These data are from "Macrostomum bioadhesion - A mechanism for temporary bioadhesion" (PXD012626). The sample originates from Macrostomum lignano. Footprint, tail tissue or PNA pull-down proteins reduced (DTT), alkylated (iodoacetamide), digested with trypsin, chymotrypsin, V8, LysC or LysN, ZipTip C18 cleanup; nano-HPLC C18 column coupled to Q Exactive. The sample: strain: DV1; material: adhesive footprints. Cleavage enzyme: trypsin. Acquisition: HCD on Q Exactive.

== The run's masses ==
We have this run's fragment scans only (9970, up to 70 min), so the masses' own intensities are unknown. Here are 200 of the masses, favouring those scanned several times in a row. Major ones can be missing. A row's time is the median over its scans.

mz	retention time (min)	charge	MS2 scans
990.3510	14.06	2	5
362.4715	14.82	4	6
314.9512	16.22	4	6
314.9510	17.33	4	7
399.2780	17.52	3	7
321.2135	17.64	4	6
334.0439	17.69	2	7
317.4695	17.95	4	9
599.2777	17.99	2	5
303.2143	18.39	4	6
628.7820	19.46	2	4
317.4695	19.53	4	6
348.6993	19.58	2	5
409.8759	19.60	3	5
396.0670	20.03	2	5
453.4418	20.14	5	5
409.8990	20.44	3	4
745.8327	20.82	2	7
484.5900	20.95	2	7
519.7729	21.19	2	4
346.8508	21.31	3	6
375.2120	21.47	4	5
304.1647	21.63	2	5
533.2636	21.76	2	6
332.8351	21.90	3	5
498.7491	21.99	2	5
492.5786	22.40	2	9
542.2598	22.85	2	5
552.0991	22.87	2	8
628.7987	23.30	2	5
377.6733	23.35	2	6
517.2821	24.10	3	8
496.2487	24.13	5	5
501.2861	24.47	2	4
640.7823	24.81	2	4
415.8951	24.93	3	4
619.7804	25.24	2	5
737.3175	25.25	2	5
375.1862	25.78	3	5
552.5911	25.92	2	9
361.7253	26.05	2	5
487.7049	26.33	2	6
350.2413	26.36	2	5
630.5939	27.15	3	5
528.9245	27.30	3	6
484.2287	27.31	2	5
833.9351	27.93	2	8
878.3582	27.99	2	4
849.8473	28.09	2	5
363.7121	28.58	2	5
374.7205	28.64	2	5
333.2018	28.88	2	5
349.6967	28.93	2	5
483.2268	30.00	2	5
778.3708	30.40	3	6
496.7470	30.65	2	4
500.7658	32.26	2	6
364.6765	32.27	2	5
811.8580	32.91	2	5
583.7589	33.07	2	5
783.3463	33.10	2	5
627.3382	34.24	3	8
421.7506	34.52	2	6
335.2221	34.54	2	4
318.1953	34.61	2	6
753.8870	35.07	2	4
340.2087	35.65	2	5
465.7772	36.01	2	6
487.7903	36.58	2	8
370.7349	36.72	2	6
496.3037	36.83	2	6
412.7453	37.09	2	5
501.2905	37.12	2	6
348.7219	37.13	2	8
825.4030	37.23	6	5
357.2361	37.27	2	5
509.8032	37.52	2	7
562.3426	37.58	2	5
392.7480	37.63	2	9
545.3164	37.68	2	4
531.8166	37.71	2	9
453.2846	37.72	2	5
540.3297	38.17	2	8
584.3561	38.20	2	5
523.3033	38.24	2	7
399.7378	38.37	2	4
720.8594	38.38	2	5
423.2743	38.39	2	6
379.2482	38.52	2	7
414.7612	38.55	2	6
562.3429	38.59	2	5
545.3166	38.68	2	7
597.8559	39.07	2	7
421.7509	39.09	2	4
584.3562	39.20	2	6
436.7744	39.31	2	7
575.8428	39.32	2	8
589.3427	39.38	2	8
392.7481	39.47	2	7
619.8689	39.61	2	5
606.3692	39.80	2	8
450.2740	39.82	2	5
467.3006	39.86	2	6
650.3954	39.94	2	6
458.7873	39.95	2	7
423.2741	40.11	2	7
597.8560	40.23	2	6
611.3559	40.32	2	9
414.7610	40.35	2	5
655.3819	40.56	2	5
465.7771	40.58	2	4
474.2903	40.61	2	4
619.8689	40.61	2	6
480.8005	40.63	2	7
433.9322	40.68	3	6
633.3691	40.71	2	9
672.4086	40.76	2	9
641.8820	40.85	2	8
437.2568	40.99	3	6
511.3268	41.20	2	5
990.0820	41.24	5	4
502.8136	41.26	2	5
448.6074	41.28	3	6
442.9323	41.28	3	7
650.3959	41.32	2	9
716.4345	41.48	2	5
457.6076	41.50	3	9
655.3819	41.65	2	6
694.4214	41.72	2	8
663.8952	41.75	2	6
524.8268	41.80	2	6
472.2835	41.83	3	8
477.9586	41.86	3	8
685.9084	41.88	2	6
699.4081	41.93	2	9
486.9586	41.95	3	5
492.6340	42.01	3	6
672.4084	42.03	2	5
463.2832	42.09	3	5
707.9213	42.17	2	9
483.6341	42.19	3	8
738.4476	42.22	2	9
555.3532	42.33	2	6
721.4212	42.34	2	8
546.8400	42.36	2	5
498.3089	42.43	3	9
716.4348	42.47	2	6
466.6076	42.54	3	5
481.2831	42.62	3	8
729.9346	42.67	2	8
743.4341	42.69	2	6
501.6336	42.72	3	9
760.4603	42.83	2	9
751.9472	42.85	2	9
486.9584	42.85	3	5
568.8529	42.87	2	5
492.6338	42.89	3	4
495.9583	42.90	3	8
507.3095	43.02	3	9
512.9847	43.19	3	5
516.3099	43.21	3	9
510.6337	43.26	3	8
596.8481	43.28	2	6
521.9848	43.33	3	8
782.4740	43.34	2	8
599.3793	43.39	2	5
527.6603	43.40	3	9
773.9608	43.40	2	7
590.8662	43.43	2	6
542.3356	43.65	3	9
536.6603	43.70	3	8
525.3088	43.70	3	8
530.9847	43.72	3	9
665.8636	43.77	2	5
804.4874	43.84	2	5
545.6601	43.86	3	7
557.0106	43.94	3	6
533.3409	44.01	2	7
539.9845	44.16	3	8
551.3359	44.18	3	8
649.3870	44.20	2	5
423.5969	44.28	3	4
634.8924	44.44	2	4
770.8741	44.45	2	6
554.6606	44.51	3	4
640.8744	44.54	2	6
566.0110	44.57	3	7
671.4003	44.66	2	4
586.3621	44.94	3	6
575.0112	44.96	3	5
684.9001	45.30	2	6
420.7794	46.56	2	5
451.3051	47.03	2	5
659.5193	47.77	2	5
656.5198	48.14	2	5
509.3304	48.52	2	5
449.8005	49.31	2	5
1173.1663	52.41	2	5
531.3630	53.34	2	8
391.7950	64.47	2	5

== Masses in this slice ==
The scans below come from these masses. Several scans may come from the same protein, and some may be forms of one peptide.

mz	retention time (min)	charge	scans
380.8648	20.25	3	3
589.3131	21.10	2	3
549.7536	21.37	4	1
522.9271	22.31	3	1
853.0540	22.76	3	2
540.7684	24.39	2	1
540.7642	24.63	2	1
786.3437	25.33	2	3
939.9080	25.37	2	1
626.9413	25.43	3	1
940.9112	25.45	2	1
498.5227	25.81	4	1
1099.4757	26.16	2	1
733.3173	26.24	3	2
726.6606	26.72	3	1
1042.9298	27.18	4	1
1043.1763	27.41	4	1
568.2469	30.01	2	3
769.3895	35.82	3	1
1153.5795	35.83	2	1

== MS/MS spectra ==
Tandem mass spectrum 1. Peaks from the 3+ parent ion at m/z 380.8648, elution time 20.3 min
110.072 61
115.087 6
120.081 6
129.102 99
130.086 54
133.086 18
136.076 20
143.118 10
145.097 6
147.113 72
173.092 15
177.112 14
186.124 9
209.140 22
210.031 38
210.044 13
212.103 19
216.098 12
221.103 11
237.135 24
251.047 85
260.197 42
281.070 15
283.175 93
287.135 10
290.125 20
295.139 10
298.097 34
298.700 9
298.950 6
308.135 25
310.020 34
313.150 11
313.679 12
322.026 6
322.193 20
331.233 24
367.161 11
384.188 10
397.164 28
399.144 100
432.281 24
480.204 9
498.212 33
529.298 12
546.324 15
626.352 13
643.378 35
Assigned peaks: 147.11 [y1] | 260.20 [y2] | 331.23 [y3] | 432.28 [y4] | 546.32 [y5] | 643.38 [y6] | 322.19 [y6^2+] | 399.14 [b3] | 498.21 [b4] | 129.10 [y1-H2O] | 130.09 [y1-NH3] | 529.30 [y5-NH3] | 626.35 [y6-NH3] | 313.68 [y6-NH3^2+] | 480.20 [b4-H2O] | 397.16 [b7-NH3^2+] | 145.10 [int(TA-CO)] | 173.09 [int(TA)] | 209.14 [int(HV-CO)] | 212.10 [int(PN)] | 216.10 [int(NT)] | 237.14 [int(HV)] | 287.14 [int(NTA)] | 295.14 [int(PNT-H2O)] | 298.10 [int(C(cam)H)] | 313.15 [int(PNT)] | 384.19 [int(PNTA)] | 110.07 [imm H]
Interpretation: TC(cam)HVPNTALK
Match confidence: 99%
Also possible: nothing close
Source protein: MACPF domain-containing protein (BOX15_Mlig022132g2, A0A267E1U5)

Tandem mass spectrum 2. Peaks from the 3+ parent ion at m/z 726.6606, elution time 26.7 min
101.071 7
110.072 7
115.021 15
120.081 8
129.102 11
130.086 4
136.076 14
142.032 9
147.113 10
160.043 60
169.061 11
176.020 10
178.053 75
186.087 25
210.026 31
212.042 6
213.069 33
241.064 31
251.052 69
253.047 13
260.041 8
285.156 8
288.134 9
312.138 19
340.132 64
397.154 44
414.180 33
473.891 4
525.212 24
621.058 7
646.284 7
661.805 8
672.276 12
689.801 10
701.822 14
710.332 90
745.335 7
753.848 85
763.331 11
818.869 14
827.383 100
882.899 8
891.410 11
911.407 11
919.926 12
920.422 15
Assigned peaks: 147.11 [y1] | 661.81 [y12^2+] | 710.33 [y13^2+] | 753.85 [y14^2+] | 827.38 [y15^2+] | 891.41 [y16^2+] | 919.93 [y17^2+] | 241.06 [b2] | 340.13 [b3] | 397.15 [b4] | 525.21 [b5] | 672.28 [b6] | 129.10 [y1-H2O] | 130.09 [y1-NH3] | 701.82 [y13-NH3^2+] | 745.34 [y14-NH3^2+] | 818.87 [y15-NH3^2+] | 882.90 [y16-NH3^2+] | 911.41 [y17-NH3^2+] | 213.07 [a2] | 312.14 [a3] | 186.09 [int(GQ)] | 285.16 [int(VGQ)] | 101.07 [imm Q] | 120.08 [imm F] | 920.42 [y17^2+ iso1]
Interpretation: C(pyrocam)PVGQFSPGSGSRAC(cam)SRC(cam)PK
Match confidence: 40%
Also possible: other - 60%
Source protein: MACPF domain-containing protein (BOX15_Mlig022132g2, A0A267E1U5), if the peptide is right

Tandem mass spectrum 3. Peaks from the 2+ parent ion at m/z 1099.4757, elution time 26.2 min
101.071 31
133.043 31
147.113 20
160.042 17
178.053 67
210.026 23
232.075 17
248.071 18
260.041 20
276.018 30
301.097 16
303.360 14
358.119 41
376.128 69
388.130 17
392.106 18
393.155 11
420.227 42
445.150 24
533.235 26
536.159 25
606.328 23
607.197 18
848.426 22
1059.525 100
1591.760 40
Assigned peaks: 147.11 [y1] | 420.23 [y3] | 606.33 [y5] | 848.43 [y8] | 1059.53 [y10] | 1591.76 [y15] | 248.07 [b2] | 376.13 [b3] | 536.16 [b4] | 607.20 [b5] | 358.12 [b3-H2O] | 133.04 [a1] | 232.08 [int(C(cam)A)] | 533.24 [int(PGSYQ)] | 101.07 [imm Q]
Interpretation: C(cam)SQC(cam)APGSYQPNGGQSVC(cam)IK
Match confidence: 90%
Also possible: nothing close
Source protein: MACPF domain-containing protein (BOX15_Mlig022132g2, A0A267E1U5)

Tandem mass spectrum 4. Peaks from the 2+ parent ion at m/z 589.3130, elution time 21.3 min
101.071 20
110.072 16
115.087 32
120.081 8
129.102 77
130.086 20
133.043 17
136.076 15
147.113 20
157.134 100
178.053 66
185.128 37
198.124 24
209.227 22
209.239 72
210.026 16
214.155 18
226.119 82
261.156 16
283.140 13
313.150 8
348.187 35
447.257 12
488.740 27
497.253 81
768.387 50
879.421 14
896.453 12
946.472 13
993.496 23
Assigned peaks: 147.11 [y1] | 261.16 [y2] | 348.19 [y3] | 447.26 [y4] | 768.39 [y7] | 896.45 [y8] | 993.50 [y9] | 497.25 [y9^2+] | 185.13 [b2] | 129.10 [y1-H2O] | 130.09 [y1-NH3] | 879.42 [y8-NH3] | 488.74 [y9-NH3^2+] | 157.13 [a2] | 198.12 [int(PQ-CO)] | 226.12 [int(PQ)] | 283.14 [int(PQG)] | 101.07 [imm Q] | 136.08 [imm Y]
Interpretation: IAPQGTYVSNK
Match confidence: 99%
Also possible: nothing close
Source protein: MACPF domain-containing protein (BOX15_Mlig022132g2, A0A267E1U5)

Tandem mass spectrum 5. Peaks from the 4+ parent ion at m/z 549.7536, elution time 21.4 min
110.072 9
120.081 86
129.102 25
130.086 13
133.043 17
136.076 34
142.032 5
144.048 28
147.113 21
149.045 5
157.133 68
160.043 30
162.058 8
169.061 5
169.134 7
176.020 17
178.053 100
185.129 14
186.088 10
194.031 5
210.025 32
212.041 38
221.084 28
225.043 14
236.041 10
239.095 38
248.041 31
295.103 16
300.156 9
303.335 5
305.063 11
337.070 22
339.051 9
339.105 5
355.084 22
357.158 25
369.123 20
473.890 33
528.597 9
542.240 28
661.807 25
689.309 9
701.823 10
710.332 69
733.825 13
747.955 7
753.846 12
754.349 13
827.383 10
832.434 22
Assigned peaks: 147.11 [y1] | 661.81 [y12^2+] | 710.33 [y13^2+] | 473.89 [y13^3+] | 753.85 [y14^2+] | 827.38 [y15^2+] | 357.16 [b3] | 542.24 [b5] | 689.31 [b6] | 129.10 [y1-H2O] | 130.09 [y1-NH3] | 701.82 [y13-NH3^2+] | 133.04 [a1] | 120.08 [imm F] | 754.35 [y14^2+ iso1]
Interpretation: C(cam)PVGQFSPGSGSRAC(cam)SRC(cam)PK picked at isotope +1
Match confidence: 90%
Also possible: nothing close
Source protein: MACPF domain-containing protein (BOX15_Mlig022132g2, A0A267E1U5)

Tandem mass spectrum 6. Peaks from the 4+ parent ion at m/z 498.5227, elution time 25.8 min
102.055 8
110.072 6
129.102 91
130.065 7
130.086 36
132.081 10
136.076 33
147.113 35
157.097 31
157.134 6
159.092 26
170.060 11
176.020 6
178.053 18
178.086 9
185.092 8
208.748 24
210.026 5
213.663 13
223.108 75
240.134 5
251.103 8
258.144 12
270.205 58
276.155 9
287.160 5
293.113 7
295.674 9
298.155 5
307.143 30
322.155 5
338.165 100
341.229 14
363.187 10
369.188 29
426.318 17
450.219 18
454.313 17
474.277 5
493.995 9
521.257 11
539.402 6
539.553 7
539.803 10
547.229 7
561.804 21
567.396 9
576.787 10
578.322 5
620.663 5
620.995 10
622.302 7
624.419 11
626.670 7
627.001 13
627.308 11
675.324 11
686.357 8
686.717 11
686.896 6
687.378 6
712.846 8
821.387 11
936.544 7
Assigned peaks: 147.11 [y1] | 276.16 [y2] | 363.19 [y3] | 450.22 [y4] | 521.26 [y5] | 622.30 [y6] | 576.79 [y10^2+] | 627.31 [y11^2+] | 712.85 [y13^2+] | 626.67 [y17^3+] | 341.23 [b3] | 454.31 [b4] | 567.40 [b5] | 624.42 [b6] | 578.32 [b10^2+] | 129.10 [y1-H2O] | 130.09 [y1-NH3] | 258.14 [y2-H2O] | 675.32 [y12-H2O^2+] | 157.13 [a2] | 426.32 [a4] | 539.40 [a5] | 102.06 [imm E] | 627.00 [y17^3+ iso1]
Interpretation: LARLIGNTC(cam)RITTASSEK
Match confidence: 99%
Also possible: nothing close
Source protein: MACPF domain-containing protein (BOX15_Mlig022132g2, A0A267E1U5)

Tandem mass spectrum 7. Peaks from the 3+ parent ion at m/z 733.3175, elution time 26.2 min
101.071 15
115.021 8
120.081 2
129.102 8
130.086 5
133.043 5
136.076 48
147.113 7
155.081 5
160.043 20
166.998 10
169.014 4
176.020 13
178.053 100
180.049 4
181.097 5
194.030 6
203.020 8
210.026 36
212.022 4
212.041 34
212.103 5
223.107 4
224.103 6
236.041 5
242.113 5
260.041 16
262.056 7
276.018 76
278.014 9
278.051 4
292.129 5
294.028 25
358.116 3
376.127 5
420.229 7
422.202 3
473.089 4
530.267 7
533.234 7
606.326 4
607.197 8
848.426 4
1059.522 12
Same neutral mass as scan 3, in a different charge state and at about the same time. The peaks in common include scan 3's b3, b5, y1, y3, y5, y8 and y10.
Assigned peaks: 147.11 [y1] | 420.23 [y3] | 606.33 [y5] | 848.43 [y8] | 1059.52 [y10] | 530.27 [y10^2+] | 376.13 [b3] | 607.20 [b5] | 129.10 [y1-H2O] | 130.09 [y1-NH3] | 358.12 [b3-H2O] | 133.04 [a1] | 224.10 [int(PGS-H2O)] | 242.11 [int(PGS)] | 533.23 [int(PGSYQ)] | 101.07 [imm Q] | 136.08 [imm Y]
Interpretation: C(cam)SQC(cam)APGSYQPNGGQSVC(cam)IK
Match confidence: 90%
Also possible: nothing close
Source protein: MACPF domain-containing protein (BOX15_Mlig022132g2, A0A267E1U5)

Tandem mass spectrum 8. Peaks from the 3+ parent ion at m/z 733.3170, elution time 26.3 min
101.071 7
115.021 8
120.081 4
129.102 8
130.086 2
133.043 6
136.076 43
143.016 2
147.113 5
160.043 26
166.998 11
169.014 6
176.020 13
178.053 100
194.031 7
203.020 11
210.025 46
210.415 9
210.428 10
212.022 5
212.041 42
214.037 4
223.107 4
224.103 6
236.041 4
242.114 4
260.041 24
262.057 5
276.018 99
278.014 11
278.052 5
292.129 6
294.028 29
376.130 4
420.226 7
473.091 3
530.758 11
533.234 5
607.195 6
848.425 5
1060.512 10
The same precursor as scan 7 and at about the same time. The peaks in common include that scan's b3, b5, y1, y3 and y8.
Assigned peaks: 147.11 [y1] | 420.23 [y3] | 848.43 [y8] | 376.13 [b3] | 607.20 [b5] | 129.10 [y1-H2O] | 130.09 [y1-NH3] | 133.04 [a1] | 101.07 [imm Q] | 136.08 [imm Y]
Interpretation: C(cam)SQC(cam)APGSYQPNGGQSVC(cam)IK
Match confidence: 90%
Also possible: nothing close
Source protein: MACPF domain-containing protein (BOX15_Mlig022132g2, A0A267E1U5)

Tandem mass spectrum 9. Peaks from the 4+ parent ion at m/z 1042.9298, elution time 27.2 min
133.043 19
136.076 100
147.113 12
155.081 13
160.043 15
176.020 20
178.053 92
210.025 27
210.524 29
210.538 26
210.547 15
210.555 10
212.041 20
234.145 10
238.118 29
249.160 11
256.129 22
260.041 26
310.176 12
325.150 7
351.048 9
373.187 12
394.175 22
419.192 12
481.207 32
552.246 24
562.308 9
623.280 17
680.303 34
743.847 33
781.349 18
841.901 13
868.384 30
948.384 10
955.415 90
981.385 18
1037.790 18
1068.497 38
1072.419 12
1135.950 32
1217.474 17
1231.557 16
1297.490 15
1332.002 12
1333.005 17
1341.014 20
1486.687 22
Assigned peaks: 147.11 [y1] | 234.15 [y2] | 394.18 [y3] | 481.21 [y4] | 552.25 [y5] | 623.28 [y6] | 680.30 [y7] | 781.35 [y8] | 868.38 [y9] | 955.42 [y10] | 1068.50 [y11] | 1231.56 [y12] | 1486.69 [y15] | 743.85 [y15^2+] | 981.39 [b9] | 948.38 [b19^2+] | 1135.95 [b22^2+] | 1217.47 [b23^2+] | 1297.49 [b24^2+] | 1341.01 [b25^2+] | 1332.00 [b25-H2O^2+] | 155.08 [int(PG)] | 238.12 [int(PGT-H2O)] | 256.13 [int(PGT)] | 419.19 [int(PGTY)] | 133.04 [imm C(cam)] | 136.08 [imm Y]
Interpretation: TGSTRC(cam)ASC(cam)PAGSYAHSSGSC(cam)QYC(cam)SPGTYISSTGAASC(cam)SK picked at isotope +2
Match confidence: 90%
Also possible: nothing close
Source protein: MACPF domain-containing protein (BOX15_Mlig022132g2, A0A267E1U5)

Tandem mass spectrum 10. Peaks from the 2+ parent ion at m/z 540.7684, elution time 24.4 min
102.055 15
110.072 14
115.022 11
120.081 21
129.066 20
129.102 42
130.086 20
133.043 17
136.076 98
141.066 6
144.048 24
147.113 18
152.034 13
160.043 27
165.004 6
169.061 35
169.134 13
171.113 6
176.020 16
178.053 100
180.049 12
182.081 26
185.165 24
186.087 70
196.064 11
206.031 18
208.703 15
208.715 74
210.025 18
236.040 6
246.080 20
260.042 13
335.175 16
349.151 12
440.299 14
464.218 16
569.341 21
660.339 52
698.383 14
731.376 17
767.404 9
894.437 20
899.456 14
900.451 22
Assigned peaks: 147.11 [y1] | 335.18 [y3] | 464.22 [y4] | 660.34 [y6] | 731.38 [y7] | 894.44 [y8] | 186.09 [b2] | 349.15 [b3] | 129.10 [y1-H2O] | 130.09 [y1-NH3] | 169.06 [b2-NH3] | 102.06 [imm E] | 136.08 [imm Y]
Interpretation: GQYAPVEGMK picked at isotope +1
Match confidence: 90%
Also possible: nothing close
Source protein: MACPF domain-containing protein (BOX15_Mlig022132g2, A0A267E1U5)

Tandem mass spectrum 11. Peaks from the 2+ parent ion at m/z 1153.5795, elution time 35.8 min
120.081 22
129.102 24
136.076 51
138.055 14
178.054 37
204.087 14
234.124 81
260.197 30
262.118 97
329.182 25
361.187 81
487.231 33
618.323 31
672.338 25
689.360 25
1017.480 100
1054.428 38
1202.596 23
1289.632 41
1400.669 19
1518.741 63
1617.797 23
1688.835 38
Assigned peaks: 260.20 [y2] | 1017.48 [y8] | 1202.60 [y10] | 1289.63 [y11] | 1518.74 [y13] | 1617.80 [y14] | 1688.84 [y15] | 262.12 [b2] | 361.19 [b3] | 618.32 [b6] | 689.36 [b7] | 129.10 [y1-H2O] | 1400.67 [y12-NH3] | 487.23 [b5-H2O] | 672.34 [b7-NH3] | 234.12 [a2] | 329.18 [int(VTQ)] | 120.08 [imm F]
Interpretation: NFVSGIAVTQSGKPC(cam)QGWEIK
Match confidence: 90%
Also possible: nothing close
Source protein: MACPF domain-containing protein (BOX15_Mlig022132g2, A0A267E1U5)

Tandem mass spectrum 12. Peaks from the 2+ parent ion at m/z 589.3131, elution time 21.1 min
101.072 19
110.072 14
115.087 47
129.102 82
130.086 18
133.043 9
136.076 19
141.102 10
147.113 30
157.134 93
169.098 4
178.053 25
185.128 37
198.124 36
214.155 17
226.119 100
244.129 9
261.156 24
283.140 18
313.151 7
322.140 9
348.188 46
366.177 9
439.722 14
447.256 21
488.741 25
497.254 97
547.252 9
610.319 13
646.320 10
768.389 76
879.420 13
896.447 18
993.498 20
Same precursor as scan 4 and at about the same time. Recurring here: that scan's y1, y2, y3, y4, y7, y8, y9 and y9^2+.
Assigned peaks: 147.11 [y1] | 261.16 [y2] | 348.19 [y3] | 447.26 [y4] | 610.32 [y5] | 768.39 [y7] | 896.45 [y8] | 993.50 [y9] | 497.25 [y9^2+] | 185.13 [b2] | 129.10 [y1-H2O] | 130.09 [y1-NH3] | 244.13 [y2-NH3] | 879.42 [y8-NH3] | 439.72 [y8-H2O^2+] | 488.74 [y9-NH3^2+] | 157.13 [a2] | 141.10 [int(AP-CO)] | 169.10 [int(AP)] | 198.12 [int(PQ-CO)] | 226.12 [int(PQ)] | 283.14 [int(PQG)] | 322.14 [int(GTY)] | 547.25 [int(PQGTY)] | 646.32 [int(PQGTYV)] | 101.07 [imm Q] | 136.08 [imm Y]
Interpretation: IAPQGTYVSNK
Match confidence: 99%
Also possible: nothing close
Source protein: MACPF domain-containing protein (BOX15_Mlig022132g2, A0A267E1U5)

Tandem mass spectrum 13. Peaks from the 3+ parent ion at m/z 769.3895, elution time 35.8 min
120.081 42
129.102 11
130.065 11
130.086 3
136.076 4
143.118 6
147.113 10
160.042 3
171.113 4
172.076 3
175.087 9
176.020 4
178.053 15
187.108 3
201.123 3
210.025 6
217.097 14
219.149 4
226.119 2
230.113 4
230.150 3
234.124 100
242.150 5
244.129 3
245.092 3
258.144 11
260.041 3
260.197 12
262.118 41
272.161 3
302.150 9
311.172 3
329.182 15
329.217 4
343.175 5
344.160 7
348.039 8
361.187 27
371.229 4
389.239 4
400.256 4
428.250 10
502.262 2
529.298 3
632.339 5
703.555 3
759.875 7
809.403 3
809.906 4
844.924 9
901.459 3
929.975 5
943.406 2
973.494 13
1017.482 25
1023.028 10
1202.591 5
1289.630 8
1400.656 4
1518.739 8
The same neutral mass as scan 11, in a different charge state and at about the same time. The peaks in common include that scan's b2, b3, y2, y8, y10, y11 and y13.
Assigned peaks: 147.11 [y1] | 260.20 [y2] | 389.24 [y3] | 632.34 [y5] | 1017.48 [y8] | 1202.59 [y10] | 1289.63 [y11] | 1518.74 [y13] | 759.88 [y13^2+] | 809.40 [y14^2+] | 844.92 [y15^2+] | 901.46 [y16^2+] | 929.98 [y17^2+] | 973.49 [y18^2+] | 1023.03 [y19^2+] | 262.12 [b2] | 361.19 [b3] | 129.10 [y1-H2O] | 130.09 [y1-NH3] | 371.23 [y3-H2O] | 1400.66 [y12-NH3] | 245.09 [b2-NH3] | 343.18 [b3-H2O] | 344.16 [b3-NH3] | 234.12 [a2] | 143.12 [int(GI-CO)] | 171.11 [int(GI)] | 187.11 [int(VS)] | 201.12 [int(VT)] | 226.12 [int(VSG-H2O)] | 230.11 [int(TQ)] | 242.15 [int(GIA)] | 244.13 [int(VSG)] | 258.14 [int(SGI)] | 272.16 [int(AVT)] | 311.17 [int(VTQ-H2O)] | 329.18 [int(VTQ)] | 120.08 [imm F] | 809.91 [y14^2+ iso1]
Interpretation: NFVSGIAVTQSGKPC(cam)QGWEIK
Match confidence: 99%
Also possible: nothing close
Source protein: MACPF domain-containing protein (BOX15_Mlig022132g2, A0A267E1U5)

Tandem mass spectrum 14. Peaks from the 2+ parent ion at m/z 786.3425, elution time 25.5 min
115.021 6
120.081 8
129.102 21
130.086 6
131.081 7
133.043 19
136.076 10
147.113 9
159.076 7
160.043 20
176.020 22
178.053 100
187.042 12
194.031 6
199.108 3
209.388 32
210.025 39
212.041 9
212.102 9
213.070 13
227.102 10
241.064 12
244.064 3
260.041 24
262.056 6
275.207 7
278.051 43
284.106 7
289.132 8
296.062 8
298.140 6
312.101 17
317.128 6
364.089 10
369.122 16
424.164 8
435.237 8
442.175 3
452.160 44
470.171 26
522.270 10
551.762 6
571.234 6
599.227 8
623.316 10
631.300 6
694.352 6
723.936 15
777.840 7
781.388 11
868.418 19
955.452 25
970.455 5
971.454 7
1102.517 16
Assigned peaks: 147.11 [y1] | 275.21 [y2] | 435.24 [y3] | 522.27 [y4] | 623.32 [y5] | 694.35 [y6] | 781.39 [y7] | 868.42 [y8] | 955.45 [y9] | 1102.52 [y10] | 551.76 [y10^2+] | 241.06 [b2] | 312.10 [b3] | 369.12 [b4] | 470.17 [b5] | 129.10 [y1-H2O] | 130.09 [y1-NH3] | 452.16 [b5-H2O] | 599.23 [b6-H2O] | 213.07 [a2] | 284.11 [a3] | 442.18 [a5] | 120.08 [imm F] | 133.04 [imm C(cam)]
Interpretation: C(pyrocam)PAGTFSSSATSC(cam)KK
Match confidence: 75%
Also possible: other - 25%
Source protein: MACPF domain-containing protein (BOX15_Mlig022132g2, A0A267E1U5), if the peptide is right

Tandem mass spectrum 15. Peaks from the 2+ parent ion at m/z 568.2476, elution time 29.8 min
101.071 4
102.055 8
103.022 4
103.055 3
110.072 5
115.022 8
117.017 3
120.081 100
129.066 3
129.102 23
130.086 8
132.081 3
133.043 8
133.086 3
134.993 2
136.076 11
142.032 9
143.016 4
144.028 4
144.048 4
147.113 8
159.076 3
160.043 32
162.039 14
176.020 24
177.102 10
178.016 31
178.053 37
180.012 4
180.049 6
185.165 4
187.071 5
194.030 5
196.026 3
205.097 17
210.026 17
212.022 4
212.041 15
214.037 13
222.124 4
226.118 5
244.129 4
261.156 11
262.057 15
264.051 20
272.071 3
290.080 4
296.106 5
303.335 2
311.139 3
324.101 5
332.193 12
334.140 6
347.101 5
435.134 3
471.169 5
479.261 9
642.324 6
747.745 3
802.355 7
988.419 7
Assigned peaks: 147.11 [y1] | 261.16 [y2] | 332.19 [y3] | 479.26 [y4] | 642.32 [y5] | 802.36 [y6] | 988.42 [y8] | 205.10 [b2] | 334.14 [b3] | 129.10 [y1-H2O] | 130.09 [y1-NH3] | 244.13 [y2-NH3] | 177.10 [a2] | 347.10 [int(GEC(cam))] | 471.17 [int(C(cam)YF)] | 102.06 [imm E] | 120.08 [imm F] | 133.04 [imm C(cam)] | 136.08 [imm Y]
Interpretation: FGEC(cam)YFANK
Match confidence: 99%
Also possible: nothing close
Source protein: MACPF domain-containing protein (BOX15_Mlig022132g2, A0A267E1U5)

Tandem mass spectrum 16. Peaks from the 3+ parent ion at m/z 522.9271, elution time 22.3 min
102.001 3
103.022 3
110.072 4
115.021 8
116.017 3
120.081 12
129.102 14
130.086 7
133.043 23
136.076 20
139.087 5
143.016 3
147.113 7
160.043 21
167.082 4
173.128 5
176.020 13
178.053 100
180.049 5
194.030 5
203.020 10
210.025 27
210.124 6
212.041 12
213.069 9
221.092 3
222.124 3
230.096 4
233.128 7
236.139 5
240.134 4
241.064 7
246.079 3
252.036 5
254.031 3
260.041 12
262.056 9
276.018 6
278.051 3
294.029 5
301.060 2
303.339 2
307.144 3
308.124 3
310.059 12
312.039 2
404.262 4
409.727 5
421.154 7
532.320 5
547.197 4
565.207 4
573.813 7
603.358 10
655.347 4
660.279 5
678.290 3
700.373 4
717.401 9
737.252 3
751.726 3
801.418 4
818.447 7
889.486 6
Assigned peaks: 147.11 [y1] | 404.26 [y3] | 532.32 [y4] | 603.36 [y5] | 717.40 [y6] | 818.45 [y7] | 409.73 [y7^2+] | 889.49 [y8] | 573.81 [y11^2+] | 655.35 [y12^2+] | 421.15 [b3] | 565.21 [b5] | 678.29 [b6] | 129.10 [y1-H2O] | 130.09 [y1-NH3] | 700.37 [y6-NH3] | 801.42 [y7-NH3] | 547.20 [b5-H2O] | 660.28 [b6-H2O] | 133.04 [a1] | 230.10 [a2] | 308.12 [int(YGS)] | 136.08 [imm Y]
Interpretation: C(cam)PYGSIATNAQRTK
Match confidence: 99%
Also possible: nothing close
Source protein: MACPF domain-containing protein (BOX15_Mlig022132g2, A0A267E1U5)

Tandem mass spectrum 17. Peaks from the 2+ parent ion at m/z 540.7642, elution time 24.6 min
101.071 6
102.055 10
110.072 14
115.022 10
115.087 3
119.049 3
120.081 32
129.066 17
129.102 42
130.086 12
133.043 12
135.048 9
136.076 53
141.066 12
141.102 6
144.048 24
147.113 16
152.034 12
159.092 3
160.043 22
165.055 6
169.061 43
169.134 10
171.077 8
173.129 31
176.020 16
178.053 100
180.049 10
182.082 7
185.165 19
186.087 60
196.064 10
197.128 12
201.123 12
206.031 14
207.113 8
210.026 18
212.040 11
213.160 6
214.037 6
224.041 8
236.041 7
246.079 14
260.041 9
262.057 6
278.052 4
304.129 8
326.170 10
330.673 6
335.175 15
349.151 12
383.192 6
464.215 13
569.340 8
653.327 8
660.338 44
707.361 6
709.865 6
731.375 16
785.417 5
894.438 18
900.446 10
Assigned peaks: 147.11 [y1] | 335.18 [y3] | 464.22 [y4] | 660.34 [y6] | 330.67 [y6^2+] | 731.38 [y7] | 894.44 [y8] | 186.09 [b2] | 349.15 [b3] | 129.10 [y1-H2O] | 130.09 [y1-NH3] | 169.06 [b2-NH3] | 326.17 [int(PVE)] | 383.19 [int(PVEG)] | 101.07 [imm Q] | 102.06 [imm E] | 136.08 [imm Y]
Interpretation: GQYAPVEGMK picked at isotope +1
Match confidence: 99%
Also possible: nothing close
Source protein: MACPF domain-containing protein (BOX15_Mlig022132g2, A0A267E1U5)

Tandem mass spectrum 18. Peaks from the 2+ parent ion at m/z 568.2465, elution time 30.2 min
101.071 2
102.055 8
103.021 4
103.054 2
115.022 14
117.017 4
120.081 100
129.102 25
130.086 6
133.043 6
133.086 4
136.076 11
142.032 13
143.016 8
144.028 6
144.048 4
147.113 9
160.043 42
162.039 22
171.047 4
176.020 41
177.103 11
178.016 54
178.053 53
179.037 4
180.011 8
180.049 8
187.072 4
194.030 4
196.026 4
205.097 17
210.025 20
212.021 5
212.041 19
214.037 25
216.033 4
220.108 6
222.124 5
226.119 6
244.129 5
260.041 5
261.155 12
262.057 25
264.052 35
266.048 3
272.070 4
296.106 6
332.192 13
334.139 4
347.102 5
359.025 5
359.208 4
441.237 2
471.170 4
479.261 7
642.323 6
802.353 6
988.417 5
Same precursor as scan 15 and at about the same time. Shared peaks include scan 15's b3, y1, y2, y3, y4, y5, y6 and y8.
Assigned peaks: 147.11 [y1] | 261.16 [y2] | 332.19 [y3] | 479.26 [y4] | 642.32 [y5] | 802.35 [y6] | 988.42 [y8] | 205.10 [b2] | 334.14 [b3] | 129.10 [y1-H2O] | 130.09 [y1-NH3] | 244.13 [y2-NH3] | 177.10 [a2] | 347.10 [int(GEC(cam))] | 471.17 [int(C(cam)YF)] | 102.06 [imm E] | 120.08 [imm F] | 133.04 [imm C(cam)] | 136.08 [imm Y]
Interpretation: FGEC(cam)YFANK
Match confidence: 99%
Also possible: nothing close
Source protein: MACPF domain-containing protein (BOX15_Mlig022132g2, A0A267E1U5)

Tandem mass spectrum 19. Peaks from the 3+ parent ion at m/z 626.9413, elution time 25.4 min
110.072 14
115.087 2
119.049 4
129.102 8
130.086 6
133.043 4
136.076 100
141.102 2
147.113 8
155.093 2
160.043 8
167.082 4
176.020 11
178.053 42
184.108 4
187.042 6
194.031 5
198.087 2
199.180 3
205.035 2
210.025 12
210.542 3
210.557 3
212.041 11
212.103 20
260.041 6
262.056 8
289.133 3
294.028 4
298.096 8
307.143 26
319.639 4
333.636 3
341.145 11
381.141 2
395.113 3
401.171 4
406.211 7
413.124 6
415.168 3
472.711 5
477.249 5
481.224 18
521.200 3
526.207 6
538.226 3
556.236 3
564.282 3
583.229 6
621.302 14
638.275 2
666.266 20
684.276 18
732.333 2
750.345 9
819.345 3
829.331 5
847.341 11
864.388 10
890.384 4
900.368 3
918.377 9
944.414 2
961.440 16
Assigned peaks: 147.11 [y1] | 307.14 [y2] | 406.21 [y3] | 477.25 [y4] | 564.28 [y5] | 621.30 [y6] | 750.35 [y7] | 864.39 [y8] | 961.44 [y9] | 481.22 [y9^2+] | 298.10 [b2] | 413.12 [b3] | 526.21 [b4] | 583.23 [b5] | 684.28 [b6] | 847.34 [b7] | 918.38 [b8] | 129.10 [y1-H2O] | 130.09 [y1-NH3] | 289.13 [y2-H2O] | 732.33 [y7-H2O] | 944.41 [y9-NH3] | 472.71 [y9-NH3^2+] | 395.11 [b3-H2O] | 666.27 [b6-H2O] | 333.64 [b6-H2O^2+] | 829.33 [b7-H2O] | 415.17 [b7-H2O^2+] | 900.37 [b8-H2O] | 556.24 [b10-H2O^2+] | 819.35 [a7] | 890.38 [a8] | 184.11 [int(PN-CO)] | 212.10 [int(PN)] | 341.15 [int(PNE)] | 110.07 [imm H] | 133.04 [imm C(cam)] | 136.08 [imm Y]
Interpretation: HC(cam)DLGTYAPNEGSAVC(cam)K
Match confidence: 99%
Also possible: nothing close
Source protein: MACPF domain-containing protein (BOX15_Mlig022132g2, A0A267E1U5)

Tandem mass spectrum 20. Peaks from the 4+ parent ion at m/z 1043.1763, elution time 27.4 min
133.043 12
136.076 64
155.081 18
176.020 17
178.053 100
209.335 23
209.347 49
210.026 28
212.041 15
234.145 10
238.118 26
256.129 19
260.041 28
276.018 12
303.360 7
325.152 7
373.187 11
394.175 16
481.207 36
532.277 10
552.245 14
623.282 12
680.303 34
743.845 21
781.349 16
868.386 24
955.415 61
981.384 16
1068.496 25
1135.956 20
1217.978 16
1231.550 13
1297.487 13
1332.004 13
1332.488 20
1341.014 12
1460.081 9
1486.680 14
Assigned peaks: 234.15 [y2] | 394.18 [y3] | 481.21 [y4] | 552.25 [y5] | 623.28 [y6] | 680.30 [y7] | 781.35 [y8] | 868.39 [y9] | 955.42 [y10] | 1068.50 [y11] | 1231.55 [y12] | 1486.68 [y15] | 743.85 [y15^2+] | 981.38 [b9] | 1135.96 [b22^2+] | 1297.49 [b24^2+] | 1341.01 [b25^2+] | 1332.00 [b25-H2O^2+] | 155.08 [int(PG)] | 238.12 [int(PGT-H2O)] | 256.13 [int(PGT)] | 532.28 [int(PGTYI)] | 133.04 [imm C(cam)] | 136.08 [imm Y]
Interpretation: TGSTRC(cam)ASC(cam)PAGSYAHSSGSC(cam)QYC(cam)SPGTYISSTGAASC(cam)SK picked at isotope +3
Match confidence: 75%
Also possible: TGSTRC(cam)ASC(cam)PAGSYAHSSGSC(cam)Q(deam)YC(cam)SPGTYISSTGAASC(cam)SK picked at isotope +2 - 10%
A deamidated peptide is hard to tell from a heavier isotope of the unmodified one.
Source protein: MACPF domain-containing protein (BOX15_Mlig022132g2, A0A267E1U5)

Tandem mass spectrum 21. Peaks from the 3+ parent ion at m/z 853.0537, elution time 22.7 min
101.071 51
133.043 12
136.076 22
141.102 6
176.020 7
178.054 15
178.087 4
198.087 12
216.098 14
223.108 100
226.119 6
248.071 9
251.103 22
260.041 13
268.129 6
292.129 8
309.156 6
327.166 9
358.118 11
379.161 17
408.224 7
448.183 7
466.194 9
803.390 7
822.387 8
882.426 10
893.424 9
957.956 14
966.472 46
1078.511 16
Assigned peaks: 822.39 [y7] | 893.42 [y8] | 1078.51 [y10] | 803.39 [y15^2+] | 882.43 [y17^2+] | 966.47 [y19^2+] | 251.10 [b2] | 379.16 [b3] | 466.19 [b4] | 957.96 [y19-NH3^2+] | 448.18 [b4-H2O] | 223.11 [a2] | 198.09 [int(QS-H2O)] | 216.10 [int(QS)] | 226.12 [int(PAG)] | 248.07 [int(SC(cam))] | 292.13 [int(YQ)] | 327.17 [int(PAGT)] | 101.07 [imm Q] | 133.04 [imm C(cam)] | 136.08 [imm Y]
Interpretation: SYQSC(cam)PAGTVNSQVGQANSSAC(cam)RK
Match confidence: 90%
Also possible: nothing close
Source protein: MACPF domain-containing protein (BOX15_Mlig022132g2, A0A267E1U5)

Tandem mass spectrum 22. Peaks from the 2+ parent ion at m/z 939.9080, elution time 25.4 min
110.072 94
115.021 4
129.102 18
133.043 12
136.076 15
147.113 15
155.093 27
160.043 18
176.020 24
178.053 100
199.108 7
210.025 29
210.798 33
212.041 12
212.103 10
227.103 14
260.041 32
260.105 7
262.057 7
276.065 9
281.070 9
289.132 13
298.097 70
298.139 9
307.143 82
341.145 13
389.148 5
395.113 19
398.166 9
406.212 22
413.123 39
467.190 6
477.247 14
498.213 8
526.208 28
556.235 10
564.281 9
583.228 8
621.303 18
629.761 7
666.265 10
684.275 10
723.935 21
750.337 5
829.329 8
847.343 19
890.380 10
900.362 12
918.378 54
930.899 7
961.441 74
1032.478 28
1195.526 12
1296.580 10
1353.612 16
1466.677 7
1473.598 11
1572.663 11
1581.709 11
Same neutral mass as scan 19, in a different charge state and at about the same time. Recurring here: scan 19's y1, y2, y3, y4, y5, y6, y7 and y9.
Assigned peaks: 147.11 [y1] | 307.14 [y2] | 406.21 [y3] | 477.25 [y4] | 564.28 [y5] | 621.30 [y6] | 750.34 [y7] | 961.44 [y9] | 1032.48 [y10] | 1296.58 [y12] | 1353.61 [y13] | 1581.71 [y15] | 298.10 [b2] | 413.12 [b3] | 526.21 [b4] | 583.23 [b5] | 684.28 [b6] | 847.34 [b7] | 918.38 [b8] | 629.76 [b11^2+] | 1473.60 [b14] | 1572.66 [b15] | 129.10 [y1-H2O] | 289.13 [y2-H2O] | 395.11 [b3-H2O] | 666.27 [b6-H2O] | 829.33 [b7-H2O] | 900.36 [b8-H2O] | 556.24 [b10-H2O^2+] | 498.21 [a4] | 890.38 [a8] | 930.90 [precursor-H2O^2+] | 212.10 [int(PN)] | 260.11 [int(VC(cam))] | 276.07 [int(C(cam)D)] | 341.15 [int(PNE)] | 389.15 [int(C(cam)DL)] | 398.17 [int(PNEG)] | 110.07 [imm H] | 133.04 [imm C(cam)] | 136.08 [imm Y]
Interpretation: HC(cam)DLGTYAPNEGSAVC(cam)K
Match confidence: 99%
Also possible: nothing close
Source protein: MACPF domain-containing protein (BOX15_Mlig022132g2, A0A267E1U5)

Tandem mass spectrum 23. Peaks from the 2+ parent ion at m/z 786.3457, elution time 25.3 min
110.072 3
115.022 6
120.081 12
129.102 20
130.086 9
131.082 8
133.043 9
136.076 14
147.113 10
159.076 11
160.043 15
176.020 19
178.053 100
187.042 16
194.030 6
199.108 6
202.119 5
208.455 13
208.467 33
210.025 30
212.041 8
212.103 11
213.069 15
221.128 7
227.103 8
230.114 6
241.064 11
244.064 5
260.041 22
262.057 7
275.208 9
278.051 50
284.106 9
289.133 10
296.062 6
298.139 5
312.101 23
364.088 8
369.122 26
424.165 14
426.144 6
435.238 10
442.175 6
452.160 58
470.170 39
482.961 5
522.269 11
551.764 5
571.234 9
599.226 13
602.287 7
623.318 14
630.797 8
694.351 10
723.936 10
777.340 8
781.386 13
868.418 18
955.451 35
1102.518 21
Assigned peaks: 147.11 [y1] | 275.21 [y2] | 435.24 [y3] | 522.27 [y4] | 623.32 [y5] | 694.35 [y6] | 781.39 [y7] | 868.42 [y8] | 955.45 [y9] | 1102.52 [y10] | 551.76 [y10^2+] | 602.29 [y11^2+] | 630.80 [y12^2+] | 241.06 [b2] | 312.10 [b3] | 369.12 [b4] | 470.17 [b5] | 129.10 [y1-H2O] | 130.09 [y1-NH3] | 452.16 [b5-H2O] | 599.23 [b6-H2O] | 213.07 [a2] | 284.11 [a3] | 442.18 [a5] | 777.34 [precursor-H2O^2+] | 131.08 [int(GT-CO)] | 159.08 [int(GT)] | 212.10 [int(AGT-H2O)] | 230.11 [int(AGT)] | 289.13 [int(C(cam)K)] | 120.08 [imm F] | 133.04 [imm C(cam)]
Interpretation: C(pyrocam)PAGTFSSSATSC(cam)KK
Match confidence: 75%
Also possible: other - 25%
Source protein: MACPF domain-containing protein (BOX15_Mlig022132g2, A0A267E1U5), if the peptide is right

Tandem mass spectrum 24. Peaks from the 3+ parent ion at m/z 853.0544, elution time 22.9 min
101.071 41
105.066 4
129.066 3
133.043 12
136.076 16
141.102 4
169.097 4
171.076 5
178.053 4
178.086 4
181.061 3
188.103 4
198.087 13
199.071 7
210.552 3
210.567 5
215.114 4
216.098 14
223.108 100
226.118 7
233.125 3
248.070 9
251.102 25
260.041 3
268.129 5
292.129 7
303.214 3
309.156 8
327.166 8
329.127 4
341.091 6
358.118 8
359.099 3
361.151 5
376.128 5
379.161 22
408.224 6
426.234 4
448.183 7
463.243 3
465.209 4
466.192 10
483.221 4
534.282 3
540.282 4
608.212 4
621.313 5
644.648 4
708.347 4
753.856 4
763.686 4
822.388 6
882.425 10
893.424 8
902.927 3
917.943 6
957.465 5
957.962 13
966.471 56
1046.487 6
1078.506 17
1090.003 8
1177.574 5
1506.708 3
Same precursor as scan 21 and at about the same time. Recurring here: scan 21's b2, b3, b4, y7, y8, y10, y17^2+ and y19^2+.
Assigned peaks: 303.21 [y2] | 463.24 [y3] | 534.28 [y4] | 621.31 [y5] | 708.35 [y6] | 822.39 [y7] | 893.42 [y8] | 1078.51 [y10] | 1177.57 [y11] | 1506.71 [y14] | 753.86 [y14^2+] | 882.43 [y17^2+] | 917.94 [y18^2+] | 966.47 [y19^2+] | 1046.49 [y20^2+] | 1090.00 [y21^2+] | 251.10 [b2] | 379.16 [b3] | 466.19 [b4] | 957.47 [y19-H2O^2+] | 957.96 [y19-NH3^2+] | 361.15 [b3-H2O] | 448.18 [b4-H2O] | 608.21 [b5-H2O] | 223.11 [a2] | 129.07 [int(AG)] | 141.10 [int(PA-CO)] | 169.10 [int(PA)] | 188.10 [int(QS-CO)] | 198.09 [int(QS-H2O)] | 216.10 [int(QS)] | 226.12 [int(PAG)] | 248.07 [int(SC(cam))] | 292.13 [int(YQ)] | 327.17 [int(PAGT)] | 329.13 [int(C(cam)PA)] | 358.12 [int(QSC(cam)-H2O)] | 376.13 [int(QSC(cam))] | 426.23 [int(PAGTV)] | 101.07 [imm Q] | 133.04 [imm C(cam)] | 136.08 [imm Y]
Interpretation: SYQSC(cam)PAGTVNSQVGQANSSAC(cam)RK
Match confidence: 99%
Also possible: nothing close
Source protein: MACPF domain-containing protein (BOX15_Mlig022132g2, A0A267E1U5)

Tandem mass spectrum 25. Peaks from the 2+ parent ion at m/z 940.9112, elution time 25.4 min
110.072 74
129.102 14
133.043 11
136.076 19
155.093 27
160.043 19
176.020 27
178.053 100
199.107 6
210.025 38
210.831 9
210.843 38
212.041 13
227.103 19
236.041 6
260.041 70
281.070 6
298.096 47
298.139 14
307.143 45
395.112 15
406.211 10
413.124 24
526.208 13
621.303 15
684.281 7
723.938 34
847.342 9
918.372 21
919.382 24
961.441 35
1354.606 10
Assigned peaks: 307.14 [y2] | 406.21 [y3] | 621.30 [y6] | 961.44 [y9] | 298.10 [b2] | 413.12 [b3] | 526.21 [b4] | 684.28 [b6] | 847.34 [b7] | 918.37 [b8] | 129.10 [y1-H2O] | 395.11 [b3-H2O] | 110.07 [imm H] | 133.04 [imm C(cam)] | 136.08 [imm Y] | 919.38 [b8 iso1]
Interpretation: HC(cam)DLGTYAPNEGSAVC(cam)K picked at isotope +2
Match confidence: 99%
Also possible: nothing close
Source protein: MACPF domain-containing protein (BOX15_Mlig022132g2, A0A267E1U5)

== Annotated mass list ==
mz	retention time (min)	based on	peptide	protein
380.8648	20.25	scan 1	TC(cam)HVPNTALK	MACPF domain-containing protein (A0A267E1U5)
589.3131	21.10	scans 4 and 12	IAPQGTYVSNK	MACPF domain-containing protein (A0A267E1U5)
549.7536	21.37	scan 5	C(cam)PVGQFSPGSGSRAC(cam)SRC(cam)PK picked at isotope +1	MACPF domain-containing protein (A0A267E1U5)
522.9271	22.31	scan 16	C(cam)PYGSIATNAQRTK	MACPF domain-containing protein (A0A267E1U5)
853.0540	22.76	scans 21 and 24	SYQSC(cam)PAGTVNSQVGQANSSAC(cam)RK	MACPF domain-containing protein (A0A267E1U5)
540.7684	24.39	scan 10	GQYAPVEGMK picked at isotope +1	MACPF domain-containing protein (A0A267E1U5)
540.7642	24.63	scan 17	GQYAPVEGMK picked at isotope +1	MACPF domain-containing protein (A0A267E1U5)
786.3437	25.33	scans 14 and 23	C(pyrocam)PAGTFSSSATSC(cam)KK (uncertain)	MACPF domain-containing protein (A0A267E1U5), if the peptide is right
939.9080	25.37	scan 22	HC(cam)DLGTYAPNEGSAVC(cam)K	MACPF domain-containing protein (A0A267E1U5)
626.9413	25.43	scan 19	HC(cam)DLGTYAPNEGSAVC(cam)K	MACPF domain-containing protein (A0A267E1U5)
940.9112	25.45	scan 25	HC(cam)DLGTYAPNEGSAVC(cam)K picked at isotope +2	MACPF domain-containing protein (A0A267E1U5)
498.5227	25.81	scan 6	LARLIGNTC(cam)RITTASSEK	MACPF domain-containing protein (A0A267E1U5)
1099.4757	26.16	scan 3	C(cam)SQC(cam)APGSYQPNGGQSVC(cam)IK	MACPF domain-containing protein (A0A267E1U5)
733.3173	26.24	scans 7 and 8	C(cam)SQC(cam)APGSYQPNGGQSVC(cam)IK	MACPF domain-containing protein (A0A267E1U5)
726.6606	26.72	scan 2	C(pyrocam)PVGQFSPGSGSRAC(cam)SRC(cam)PK (only a guess)	MACPF domain-containing protein (A0A267E1U5), if the peptide is right
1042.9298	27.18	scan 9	TGSTRC(cam)ASC(cam)PAGSYAHSSGSC(cam)QYC(cam)SPGTYISSTGAASC(cam)SK picked at isotope +2	MACPF domain-containing protein (A0A267E1U5)
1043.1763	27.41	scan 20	TGSTRC(cam)ASC(cam)PAGSYAHSSGSC(cam)QYC(cam)SPGTYISSTGAASC(cam)SK picked at isotope +3 (uncertain)	MACPF domain-containing protein (A0A267E1U5)
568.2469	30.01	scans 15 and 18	FGEC(cam)YFANK	MACPF domain-containing protein (A0A267E1U5)
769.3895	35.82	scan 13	NFVSGIAVTQSGKPC(cam)QGWEIK	MACPF domain-containing protein (A0A267E1U5)
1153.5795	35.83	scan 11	NFVSGIAVTQSGKPC(cam)QGWEIK	MACPF domain-containing protein (A0A267E1U5)

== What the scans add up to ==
- Scans 1, 3, 4, 5, 6, 7, 8, 9, 10, 11, 12, 13, 15, 16, 17, 18, 19, 20, 21, 22, 24 and 25: 12 peptides of MACPF domain-containing protein (BOX15_Mlig022132g2, A0A267E1U5). These scans cover residues 1206-1225, 1239-1262, 1278-1307, 1311-1338, 1392-1431, 1482-1495, 1499-1507, 1601-1621 and 1631-1658 of its 1678 residues. Scans 2, 14 and 23 may belong here too.